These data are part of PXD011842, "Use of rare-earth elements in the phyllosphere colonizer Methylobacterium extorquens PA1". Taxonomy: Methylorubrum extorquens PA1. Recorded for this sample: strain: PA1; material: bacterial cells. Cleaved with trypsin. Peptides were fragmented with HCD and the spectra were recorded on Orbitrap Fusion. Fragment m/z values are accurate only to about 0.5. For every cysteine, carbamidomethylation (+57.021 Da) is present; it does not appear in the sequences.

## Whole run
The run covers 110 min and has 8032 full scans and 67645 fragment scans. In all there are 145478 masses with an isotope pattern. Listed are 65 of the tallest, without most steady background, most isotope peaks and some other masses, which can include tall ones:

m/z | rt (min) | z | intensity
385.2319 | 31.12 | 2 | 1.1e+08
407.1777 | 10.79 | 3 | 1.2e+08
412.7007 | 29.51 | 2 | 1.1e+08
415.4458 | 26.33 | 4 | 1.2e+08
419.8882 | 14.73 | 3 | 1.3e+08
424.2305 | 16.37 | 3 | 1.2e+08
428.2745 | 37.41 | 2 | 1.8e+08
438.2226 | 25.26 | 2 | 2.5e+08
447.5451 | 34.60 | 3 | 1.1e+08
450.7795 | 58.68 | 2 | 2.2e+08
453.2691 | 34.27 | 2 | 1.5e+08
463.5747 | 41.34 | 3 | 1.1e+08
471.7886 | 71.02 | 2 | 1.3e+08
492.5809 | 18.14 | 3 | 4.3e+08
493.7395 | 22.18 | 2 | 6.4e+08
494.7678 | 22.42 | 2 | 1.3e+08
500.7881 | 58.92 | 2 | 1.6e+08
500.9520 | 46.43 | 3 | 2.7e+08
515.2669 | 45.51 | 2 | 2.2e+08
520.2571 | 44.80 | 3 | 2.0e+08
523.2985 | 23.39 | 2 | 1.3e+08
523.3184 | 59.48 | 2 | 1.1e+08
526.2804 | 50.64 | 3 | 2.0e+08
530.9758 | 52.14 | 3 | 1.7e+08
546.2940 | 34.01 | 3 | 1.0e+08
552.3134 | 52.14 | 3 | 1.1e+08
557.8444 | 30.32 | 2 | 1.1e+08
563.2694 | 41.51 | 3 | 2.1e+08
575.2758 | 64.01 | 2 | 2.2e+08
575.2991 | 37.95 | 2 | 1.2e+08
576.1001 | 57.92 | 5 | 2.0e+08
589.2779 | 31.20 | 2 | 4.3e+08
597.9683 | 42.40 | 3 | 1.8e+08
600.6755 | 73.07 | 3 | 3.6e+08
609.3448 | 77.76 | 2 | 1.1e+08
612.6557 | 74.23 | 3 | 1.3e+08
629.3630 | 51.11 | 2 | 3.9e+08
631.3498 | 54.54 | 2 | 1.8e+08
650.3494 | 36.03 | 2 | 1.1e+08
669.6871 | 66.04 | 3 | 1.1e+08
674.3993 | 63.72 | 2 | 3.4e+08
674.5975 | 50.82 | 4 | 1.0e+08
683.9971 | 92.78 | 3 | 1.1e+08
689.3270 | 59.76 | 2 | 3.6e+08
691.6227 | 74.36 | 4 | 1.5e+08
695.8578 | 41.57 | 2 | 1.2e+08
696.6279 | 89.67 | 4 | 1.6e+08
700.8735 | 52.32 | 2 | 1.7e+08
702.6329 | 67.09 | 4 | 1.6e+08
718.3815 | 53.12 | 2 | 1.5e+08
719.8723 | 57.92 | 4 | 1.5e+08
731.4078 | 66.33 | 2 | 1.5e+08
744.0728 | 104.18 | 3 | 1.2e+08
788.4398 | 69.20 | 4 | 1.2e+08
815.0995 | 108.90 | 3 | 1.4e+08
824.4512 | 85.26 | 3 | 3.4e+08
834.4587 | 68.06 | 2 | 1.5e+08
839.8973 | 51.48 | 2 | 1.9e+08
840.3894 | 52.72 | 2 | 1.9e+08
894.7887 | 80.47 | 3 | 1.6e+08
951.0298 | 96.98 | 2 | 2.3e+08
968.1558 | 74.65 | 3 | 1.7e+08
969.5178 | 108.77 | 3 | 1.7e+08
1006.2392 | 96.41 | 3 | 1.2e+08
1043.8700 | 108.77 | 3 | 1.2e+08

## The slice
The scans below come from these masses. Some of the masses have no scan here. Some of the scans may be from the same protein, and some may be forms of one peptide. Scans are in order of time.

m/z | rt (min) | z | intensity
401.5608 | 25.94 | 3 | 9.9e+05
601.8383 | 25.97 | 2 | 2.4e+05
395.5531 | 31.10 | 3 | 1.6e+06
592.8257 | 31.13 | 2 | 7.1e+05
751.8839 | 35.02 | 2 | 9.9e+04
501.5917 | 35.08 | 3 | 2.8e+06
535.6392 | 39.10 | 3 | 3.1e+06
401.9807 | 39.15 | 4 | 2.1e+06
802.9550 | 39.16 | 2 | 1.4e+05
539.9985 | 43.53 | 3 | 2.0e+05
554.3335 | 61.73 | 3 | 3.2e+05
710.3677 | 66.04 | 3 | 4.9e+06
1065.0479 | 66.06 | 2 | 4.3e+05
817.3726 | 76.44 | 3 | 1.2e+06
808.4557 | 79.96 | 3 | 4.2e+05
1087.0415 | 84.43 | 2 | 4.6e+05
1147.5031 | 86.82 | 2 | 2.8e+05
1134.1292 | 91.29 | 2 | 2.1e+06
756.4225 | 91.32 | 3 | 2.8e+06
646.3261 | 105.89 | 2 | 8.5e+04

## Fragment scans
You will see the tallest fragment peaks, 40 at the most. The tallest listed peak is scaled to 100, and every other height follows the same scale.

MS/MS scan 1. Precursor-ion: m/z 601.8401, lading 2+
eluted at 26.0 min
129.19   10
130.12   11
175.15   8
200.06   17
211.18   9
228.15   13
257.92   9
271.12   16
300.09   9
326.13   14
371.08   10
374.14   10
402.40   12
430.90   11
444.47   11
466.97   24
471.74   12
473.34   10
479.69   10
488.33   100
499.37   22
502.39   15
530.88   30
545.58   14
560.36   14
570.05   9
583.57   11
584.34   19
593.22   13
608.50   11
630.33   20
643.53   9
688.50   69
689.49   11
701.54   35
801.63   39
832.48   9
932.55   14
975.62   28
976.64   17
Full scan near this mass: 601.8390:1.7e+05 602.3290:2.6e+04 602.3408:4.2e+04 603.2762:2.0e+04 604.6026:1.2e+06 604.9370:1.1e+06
Top candidate: AAGAMLSGAVAKR
Posterior probability: 99%
Source protein: Glutamate synthase [NADPH] large chain (BK022_15095, A0A1S1P404, Methylorubrum extorquens)
Ion assignments: y(7) at 688.50 | y(8) at 801.63 | y(11)++ at 530.88 | y(9)++ at 466.97 | b(7)-H2O or y(6)-NH3 at 584.34 | b(3) at 200.06 | b(4) at 271.12 | y(10)++ at 502.39 | y(9) at 932.55 | parent-H2O++ at 593.22 | b(5) at 402.40 | y(7) iso1 at 689.49 | y(4) at 473.34 | y(3) or a(5) at 374.14 | y(1) at 175.15

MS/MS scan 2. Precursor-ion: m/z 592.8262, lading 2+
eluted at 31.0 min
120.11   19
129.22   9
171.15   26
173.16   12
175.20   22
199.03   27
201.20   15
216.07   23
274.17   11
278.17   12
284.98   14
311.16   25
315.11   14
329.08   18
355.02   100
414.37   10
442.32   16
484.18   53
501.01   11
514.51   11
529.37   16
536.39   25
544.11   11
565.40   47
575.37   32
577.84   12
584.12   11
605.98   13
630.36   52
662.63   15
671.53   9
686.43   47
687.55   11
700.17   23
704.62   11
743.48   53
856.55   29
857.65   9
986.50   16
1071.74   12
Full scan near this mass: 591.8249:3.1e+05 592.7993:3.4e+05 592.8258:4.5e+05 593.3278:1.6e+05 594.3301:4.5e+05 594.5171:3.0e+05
Top candidate: LSQLLTNHMK
Posterior probability: 99%
Source protein: Glutamate synthase [NADPH] large chain (BK022_15095, A0A1S1P404, Methylorubrum extorquens)
Ion assignments: y(6) at 743.48 | y(5) at 630.36 | y(7) at 856.55 | y(9)++ at 536.39 | b(3)-H2O at 311.16 | b(4) at 442.32 | y(4) at 529.37 | b(2) at 201.20 | a(2) at 173.16 | y(9) at 1071.74 | y(2) at 278.17 | parent-H2O++ at 584.12 | a(4) at 414.37 | y(1)-H2O at 129.22 | y(7) iso1 at 857.65

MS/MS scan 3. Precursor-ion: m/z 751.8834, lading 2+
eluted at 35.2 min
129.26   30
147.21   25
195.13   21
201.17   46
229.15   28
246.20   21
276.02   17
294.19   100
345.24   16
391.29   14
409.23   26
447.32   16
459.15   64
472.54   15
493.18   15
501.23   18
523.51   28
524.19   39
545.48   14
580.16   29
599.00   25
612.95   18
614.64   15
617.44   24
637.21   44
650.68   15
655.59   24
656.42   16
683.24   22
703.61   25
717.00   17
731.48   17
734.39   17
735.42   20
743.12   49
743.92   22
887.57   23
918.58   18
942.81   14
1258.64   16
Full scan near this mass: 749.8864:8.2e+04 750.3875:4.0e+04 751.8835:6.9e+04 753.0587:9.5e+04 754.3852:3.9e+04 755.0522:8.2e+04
Top candidate: HGHDGLPDDTIVVK
Posterior probability: 99%
Source protein: Glutamate synthase [NADPH] large chain (BK022_15095, A0A1S1P404, Methylorubrum extorquens)
Ion assignments: parent-H2O++ at 743.12 | y(1)-H2O at 129.26 | y(2)-NH3 at 229.15 | b(10)++ at 523.51 | y(1) at 147.21 | b(6) at 617.44 | y(2) at 246.20 | b(2) at 195.13 | b(4) at 447.32 | y(3) at 345.24

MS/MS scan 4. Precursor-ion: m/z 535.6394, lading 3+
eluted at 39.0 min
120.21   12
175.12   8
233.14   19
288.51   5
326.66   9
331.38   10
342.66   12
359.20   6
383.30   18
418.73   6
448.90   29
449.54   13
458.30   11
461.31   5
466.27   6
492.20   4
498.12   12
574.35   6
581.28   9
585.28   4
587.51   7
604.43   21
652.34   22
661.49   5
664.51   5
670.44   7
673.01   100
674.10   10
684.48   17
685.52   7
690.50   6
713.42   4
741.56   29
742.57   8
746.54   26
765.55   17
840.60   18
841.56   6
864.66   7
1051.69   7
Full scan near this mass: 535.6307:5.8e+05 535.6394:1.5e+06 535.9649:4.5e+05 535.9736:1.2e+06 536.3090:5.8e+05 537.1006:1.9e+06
Top candidate: LFHRPNVGPEVAIR
Posterior probability: 99%
Source protein: Glutamate synthase [NADPH] large chain (BK022_15095, A0A1S1P404, Methylorubrum extorquens)
Ion assignments: y(12)++ at 673.01 | y(7) at 741.56 | y(13)++ at 746.54 | y(11)++ at 604.43 | y(8) at 840.60 | b(6)++ or b(10)+++ at 383.30 | y(6) at 684.48 | b(6) at 765.55 | y(13)+++ at 498.12 | imm F at 120.21 | y(4) at 458.30 | b(5)++ at 326.66 | y(7) iso1 at 742.57 | y(1) at 175.12 | y(5) at 587.51 | b(7) at 864.66 | y(10) at 1051.69 | y(6) iso1 at 685.52 | y(8) iso1 at 841.56 | b(10)++ at 574.35 | b(8)++ at 461.31

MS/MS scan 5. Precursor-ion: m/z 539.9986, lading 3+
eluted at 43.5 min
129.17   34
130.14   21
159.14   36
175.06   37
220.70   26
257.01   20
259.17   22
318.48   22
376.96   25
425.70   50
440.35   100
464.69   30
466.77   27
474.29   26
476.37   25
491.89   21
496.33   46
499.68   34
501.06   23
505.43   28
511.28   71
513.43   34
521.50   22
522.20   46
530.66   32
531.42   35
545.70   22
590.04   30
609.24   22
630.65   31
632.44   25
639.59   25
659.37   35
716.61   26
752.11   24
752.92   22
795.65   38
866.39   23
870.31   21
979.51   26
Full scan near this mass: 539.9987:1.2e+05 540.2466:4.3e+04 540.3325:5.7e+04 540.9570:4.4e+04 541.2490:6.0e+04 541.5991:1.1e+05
Top candidate: LIIRPSDALKAPPAR
Posterior probability: 99%
Source protein: Glutamate synthase [NADPH] large chain (BK022_15095, A0A1S1P404, Methylorubrum extorquens)
Ion assignments: y(4) at 440.35 | y(5) at 511.28 | b(4) at 496.33 | b(7) at 795.65 | y(1) at 175.06 | y(10)++ at 513.43 | b(11)++ at 590.04 | y(13)+++ at 464.69 | b(9) at 979.51 | y(4)++ at 220.70 | y(6) or y(12)++ at 639.59 | y(7)++ at 376.96 | b(8) at 866.39

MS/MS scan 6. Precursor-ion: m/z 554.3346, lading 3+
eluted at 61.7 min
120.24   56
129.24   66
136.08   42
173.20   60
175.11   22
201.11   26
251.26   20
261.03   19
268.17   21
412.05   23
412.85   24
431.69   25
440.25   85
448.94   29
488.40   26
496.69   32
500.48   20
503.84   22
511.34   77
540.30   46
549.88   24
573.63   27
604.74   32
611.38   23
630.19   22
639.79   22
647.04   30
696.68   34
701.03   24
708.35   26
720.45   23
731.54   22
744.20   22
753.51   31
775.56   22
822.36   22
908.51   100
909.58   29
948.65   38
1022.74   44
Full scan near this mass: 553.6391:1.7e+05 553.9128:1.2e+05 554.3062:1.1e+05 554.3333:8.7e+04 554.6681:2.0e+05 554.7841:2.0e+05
Relative to scan 5, this peptide measures about 43.01 Da heavier. The peaks in common include scan 5's y(1), y(4) and y(5). Shifted by that mass, divided by the ion's charge: scan 5's b(9) to 1022.74, b(11)++ to 611.38.
Top candidate: [+43.0058]-LIIRPSDALKAPPAR
Posterior probability: 70%
Source protein: Glutamate synthase [NADPH] large chain (BK022_15095, A0A1S1P404, Methylorubrum extorquens), if the peptide is right
Ion assignments: y(4) at 440.25 | y(5) at 511.34 | a(1) at 129.24 | b(9) at 1022.74 | y(13)++ at 696.68 | b(13)++ at 708.35 | b(11)++ at 611.38 | y(1) at 175.11 | b(14)++ or y(14)-H2O++ at 744.20 | y(12)++ at 639.79

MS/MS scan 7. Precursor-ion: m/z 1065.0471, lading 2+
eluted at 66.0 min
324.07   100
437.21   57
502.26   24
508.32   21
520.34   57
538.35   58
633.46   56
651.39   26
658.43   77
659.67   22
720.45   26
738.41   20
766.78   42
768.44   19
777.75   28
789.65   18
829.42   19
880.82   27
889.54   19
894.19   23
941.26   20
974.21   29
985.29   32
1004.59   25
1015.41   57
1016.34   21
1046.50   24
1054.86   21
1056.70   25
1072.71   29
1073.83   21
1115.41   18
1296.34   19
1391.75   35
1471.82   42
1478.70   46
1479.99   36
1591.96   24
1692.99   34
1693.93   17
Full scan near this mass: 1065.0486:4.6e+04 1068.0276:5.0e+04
Top candidate: ADHITISGFDGGTGAAPLTSIK
Posterior probability: 90%
Source protein: Glutamate synthase [NADPH] large chain (BK022_15095, A0A1S1P404, Methylorubrum extorquens)
Ion assignments: b(3) at 324.07 | y(6) at 658.43 | b(5) at 538.35 | y(11) at 1015.41 | b(4) at 437.21 | b(5)-H2O at 520.34 | b(6)-H2O at 633.46 | y(16) at 1478.70 | b(16) at 1471.82 | y(15) at 1391.75 | y(18) at 1692.99 | y(12) at 1072.71 | b(6) at 651.39 | b(7)-H2O at 720.45 | y(17) at 1591.96 | y(11) iso1 at 1016.34 | y(12) iso1 at 1073.83 | y(11)++ at 508.32 | b(7) at 738.41 | y(18) iso1 at 1693.93

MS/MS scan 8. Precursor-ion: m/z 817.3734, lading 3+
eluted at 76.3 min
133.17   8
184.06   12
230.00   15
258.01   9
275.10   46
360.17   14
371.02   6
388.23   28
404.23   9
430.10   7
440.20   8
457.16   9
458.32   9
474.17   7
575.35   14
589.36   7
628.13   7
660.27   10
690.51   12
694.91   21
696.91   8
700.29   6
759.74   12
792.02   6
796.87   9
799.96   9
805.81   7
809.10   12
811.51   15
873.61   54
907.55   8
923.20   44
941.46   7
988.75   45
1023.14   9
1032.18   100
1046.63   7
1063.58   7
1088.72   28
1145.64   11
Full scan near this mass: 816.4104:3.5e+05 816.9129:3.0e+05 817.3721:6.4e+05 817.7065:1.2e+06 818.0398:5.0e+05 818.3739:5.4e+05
Top candidate: CNLSMVDLEPVEEEDDLMRR
Posterior probability: 99%
Source protein: Glutamate synthase [NADPH] large chain (BK022_15095, A0A1S1P404, Methylorubrum extorquens)
Ion assignments: y(17)++ at 1032.18 | y(14)++ at 873.61 | b(2) at 275.10 | y(16)++ at 988.75 | y(15)++ at 923.20 | y(18)++ at 1088.72 | b(3) at 388.23 | parent-H2O+++ at 811.51 | a(3) at 360.17 | y(4) at 575.35 | y(5) at 690.51 | y(12)++ at 759.74 | y(19)++ at 1145.64 | b(2)-NH3 at 258.01 | b(4)-H2O at 457.16 | y(17)-H2O++ at 1023.14 | a(1) at 133.17 | y(8)-NH3 at 1046.63 | b(5)-NH3 at 589.36 | y(8) at 1063.58

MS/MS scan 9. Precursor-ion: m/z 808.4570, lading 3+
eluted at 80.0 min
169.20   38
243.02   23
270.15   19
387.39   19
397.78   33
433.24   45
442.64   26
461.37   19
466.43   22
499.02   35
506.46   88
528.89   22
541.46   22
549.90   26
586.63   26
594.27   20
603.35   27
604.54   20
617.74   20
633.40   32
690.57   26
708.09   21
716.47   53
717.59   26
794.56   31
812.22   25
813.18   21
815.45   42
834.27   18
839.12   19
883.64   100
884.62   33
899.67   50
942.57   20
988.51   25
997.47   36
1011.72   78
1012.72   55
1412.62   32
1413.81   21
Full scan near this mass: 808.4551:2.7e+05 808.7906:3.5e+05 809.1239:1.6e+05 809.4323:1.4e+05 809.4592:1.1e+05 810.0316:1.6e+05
Top candidate: RLIAGAETAIETGEPVVLTDVIR
Posterior probability: 90%
Source protein: Glutamate synthase [NADPH] large chain (BK022_15095, A0A1S1P404, Methylorubrum extorquens)
Ion assignments: b(9) at 883.64 | y(9)++ at 506.46 | y(9) at 1011.72 | y(9) iso1 at 1012.72 | y(6) at 716.47 | y(7) at 815.45 | b(10)++ at 499.02 | b(9) iso1 at 884.62 | b(13)-H2O++ at 633.40 | b(14) at 1412.62 | y(5) at 603.35 | y(6) iso1 at 717.59 | b(9)++ at 442.64 | b(8) at 812.22 | b(14) iso1 at 1413.81 | b(2) at 270.15 | y(3) at 387.39

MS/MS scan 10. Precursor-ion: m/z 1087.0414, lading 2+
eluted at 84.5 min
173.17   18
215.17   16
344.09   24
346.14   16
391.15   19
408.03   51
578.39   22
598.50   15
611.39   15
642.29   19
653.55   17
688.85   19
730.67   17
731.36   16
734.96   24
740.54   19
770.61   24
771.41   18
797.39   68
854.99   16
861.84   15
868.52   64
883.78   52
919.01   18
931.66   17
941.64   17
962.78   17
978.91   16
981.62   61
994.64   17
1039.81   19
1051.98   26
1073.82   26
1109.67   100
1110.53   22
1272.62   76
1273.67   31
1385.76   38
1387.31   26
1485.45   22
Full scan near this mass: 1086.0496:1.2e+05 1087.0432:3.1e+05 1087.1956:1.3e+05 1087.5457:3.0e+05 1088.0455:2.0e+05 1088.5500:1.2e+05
Top candidate: TIMAGNTVLYGAIAGECYIR
Posterior probability: 99%
Source protein: Glutamate synthase [NADPH] large chain (BK022_15095, A0A1S1P404, Methylorubrum extorquens)
Ion assignments: y(10) at 1109.67 | y(11) at 1272.62 | y(6) at 797.39 | y(7) at 868.52 | y(8) at 981.62 | y(12) at 1385.76 | y(11) iso1 at 1273.67 | b(8)-H2O at 770.61 | y(10) iso1 at 1110.53 | y(5) at 740.54 | b(3) at 346.14 | b(2) at 215.17 | y(4) at 611.39

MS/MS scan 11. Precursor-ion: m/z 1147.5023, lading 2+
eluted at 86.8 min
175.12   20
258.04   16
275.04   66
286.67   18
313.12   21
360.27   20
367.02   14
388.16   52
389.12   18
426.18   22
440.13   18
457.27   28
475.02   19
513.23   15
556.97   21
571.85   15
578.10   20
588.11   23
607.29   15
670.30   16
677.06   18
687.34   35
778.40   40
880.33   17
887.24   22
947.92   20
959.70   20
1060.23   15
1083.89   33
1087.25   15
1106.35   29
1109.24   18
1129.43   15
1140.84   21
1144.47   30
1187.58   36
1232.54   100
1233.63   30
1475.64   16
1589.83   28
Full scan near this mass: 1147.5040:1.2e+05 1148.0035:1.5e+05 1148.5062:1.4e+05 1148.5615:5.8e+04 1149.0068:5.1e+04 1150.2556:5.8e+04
Top candidate: CNLSMVDLEPVEEEDDLMR
Posterior probability: 90%
Source protein: Glutamate synthase [NADPH] large chain (BK022_15095, A0A1S1P404, Methylorubrum extorquens)
Ion assignments: y(10) at 1232.54 | b(2) at 275.04 | b(3) at 388.16 | y(6) at 778.40 | b(6)-H2O at 687.34 | y(10) iso1 at 1233.63 | b(4)-H2O at 457.27 | y(13) at 1589.83 | b(5)-H2O at 588.11 | y(1) at 175.12 | a(3) at 360.27 | b(3) iso1 at 389.12 | b(2)-NH3 at 258.04

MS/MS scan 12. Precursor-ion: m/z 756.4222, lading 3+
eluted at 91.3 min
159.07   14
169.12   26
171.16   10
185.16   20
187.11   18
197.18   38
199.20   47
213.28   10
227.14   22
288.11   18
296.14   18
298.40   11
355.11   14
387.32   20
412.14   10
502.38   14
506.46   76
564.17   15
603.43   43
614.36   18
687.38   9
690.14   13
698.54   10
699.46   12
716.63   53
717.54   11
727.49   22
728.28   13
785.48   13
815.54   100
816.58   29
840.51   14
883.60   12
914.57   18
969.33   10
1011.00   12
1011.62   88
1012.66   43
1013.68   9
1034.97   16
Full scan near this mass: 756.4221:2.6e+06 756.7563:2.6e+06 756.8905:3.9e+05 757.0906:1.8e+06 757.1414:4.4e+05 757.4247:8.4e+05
Relative to scan 9, this peptide measures about 156.10 Da lighter. The peaks in common include that scan's y(3), y(5), y(6), y(7), y(9) and y(9)++. Moved by the same mass: that scan's b(9) to 727.49 (b(8) here).
Top candidate: LIAGAETAIETGEPVVLTDVIR
Posterior probability: 99%
Source protein: Glutamate synthase [NADPH] large chain (BK022_15095, A0A1S1P404, Methylorubrum extorquens)
Ion assignments: y(7) at 815.54 | y(9) at 1011.62 | y(9)++ at 506.46 | y(6) at 716.63 | a(2) at 199.20 | y(5) at 603.43 | y(9) iso1 at 1012.66 | y(7) iso1 at 816.58 | b(8) at 727.49 | b(2) at 227.14 | y(3) at 387.32 | y(8) at 914.57 | y(2) at 288.11 | b(9) at 840.51 | y(4) at 502.38 | b(18)++ at 883.60 | y(6)-NH3 or a(8) at 699.46 | y(6) iso1 at 717.54

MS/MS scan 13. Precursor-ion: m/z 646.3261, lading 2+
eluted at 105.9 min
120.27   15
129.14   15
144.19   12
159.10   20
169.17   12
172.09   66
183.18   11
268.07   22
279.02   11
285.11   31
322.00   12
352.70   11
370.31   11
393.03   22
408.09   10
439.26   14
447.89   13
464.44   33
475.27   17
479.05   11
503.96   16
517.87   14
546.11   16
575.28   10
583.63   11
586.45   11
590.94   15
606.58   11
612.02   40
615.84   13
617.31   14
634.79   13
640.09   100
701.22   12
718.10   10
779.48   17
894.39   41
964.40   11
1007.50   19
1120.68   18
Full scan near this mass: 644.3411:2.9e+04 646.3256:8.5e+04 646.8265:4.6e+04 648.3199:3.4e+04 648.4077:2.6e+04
Top candidate: [+43.0058]-QILDEWAAFR
Posterior probability: 85%
Source protein: Glutamate synthase [NADPH] large chain (BK022_15095, A0A1S1P404, Methylorubrum extorquens)
Ion assignments: b(1) at 172.09 | y(7) at 894.39 | y(4) at 464.44 | b(2) at 285.11 | b(2)-NH3 at 268.07 | y(3) at 393.03 | imm W at 159.10 | y(8) at 1007.50 | y(9) at 1120.68 | y(6) at 779.48 | imm F at 120.27 | y(7)++ at 447.89 | a(1) at 144.19 | y(2) at 322.00 | a(3) at 370.31

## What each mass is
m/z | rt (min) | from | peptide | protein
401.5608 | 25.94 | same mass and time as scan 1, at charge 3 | AAGAMLSGAVAKR | Glutamate synthase [NADPH] large chain (A0A1S1P404)
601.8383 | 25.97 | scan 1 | AAGAMLSGAVAKR | Glutamate synthase [NADPH] large chain (A0A1S1P404)
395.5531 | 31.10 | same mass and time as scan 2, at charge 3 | LSQLLTNHMK | Glutamate synthase [NADPH] large chain (A0A1S1P404)
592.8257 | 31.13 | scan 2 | LSQLLTNHMK | Glutamate synthase [NADPH] large chain (A0A1S1P404)
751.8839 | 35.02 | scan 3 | HGHDGLPDDTIVVK | Glutamate synthase [NADPH] large chain (A0A1S1P404)
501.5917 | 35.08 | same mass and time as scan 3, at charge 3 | HGHDGLPDDTIVVK | Glutamate synthase [NADPH] large chain (A0A1S1P404)
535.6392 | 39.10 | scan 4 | LFHRPNVGPEVAIR | Glutamate synthase [NADPH] large chain (A0A1S1P404)
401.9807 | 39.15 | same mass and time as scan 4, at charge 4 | LFHRPNVGPEVAIR | Glutamate synthase [NADPH] large chain (A0A1S1P404)
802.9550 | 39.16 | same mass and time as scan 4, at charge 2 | LFHRPNVGPEVAIR | Glutamate synthase [NADPH] large chain (A0A1S1P404)
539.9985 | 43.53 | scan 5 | LIIRPSDALKAPPAR | Glutamate synthase [NADPH] large chain (A0A1S1P404)
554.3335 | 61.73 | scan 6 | [+43.0058]-LIIRPSDALKAPPAR (uncertain) | Glutamate synthase [NADPH] large chain (A0A1S1P404), if the peptide is right
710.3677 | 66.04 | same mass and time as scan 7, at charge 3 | ADHITISGFDGGTGAAPLTSIK | Glutamate synthase [NADPH] large chain (A0A1S1P404)
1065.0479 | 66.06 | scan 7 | ADHITISGFDGGTGAAPLTSIK | Glutamate synthase [NADPH] large chain (A0A1S1P404)
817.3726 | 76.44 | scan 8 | CNLSMVDLEPVEEEDDLMRR | Glutamate synthase [NADPH] large chain (A0A1S1P404)
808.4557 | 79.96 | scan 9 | RLIAGAETAIETGEPVVLTDVIR | Glutamate synthase [NADPH] large chain (A0A1S1P404)
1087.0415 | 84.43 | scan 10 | TIMAGNTVLYGAIAGECYIR | Glutamate synthase [NADPH] large chain (A0A1S1P404)
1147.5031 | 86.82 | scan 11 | CNLSMVDLEPVEEEDDLMR | Glutamate synthase [NADPH] large chain (A0A1S1P404)
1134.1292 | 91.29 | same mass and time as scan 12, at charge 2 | LIAGAETAIETGEPVVLTDVIR | Glutamate synthase [NADPH] large chain (A0A1S1P404)
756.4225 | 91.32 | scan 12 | LIAGAETAIETGEPVVLTDVIR | Glutamate synthase [NADPH] large chain (A0A1S1P404)
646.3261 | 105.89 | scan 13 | [+43.0058]-QILDEWAAFR | Glutamate synthase [NADPH] large chain (A0A1S1P404)

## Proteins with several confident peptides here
- Scans 1, 2, 3, 4, 5, 7, 8, 9, 10, 11, 12 and 13: 12 peptides of Glutamate synthase [NADPH] large chain (BK022_15095, A0A1S1P404, Methylorubrum extorquens). These scans cover residues 1082-1103, 1251-1264, 1280-1302, 1307-1333, 1371-1405, 1471-1490, 1517-1526 and 1535-1544 of its 1572 residues. Scan 6 may belong here too.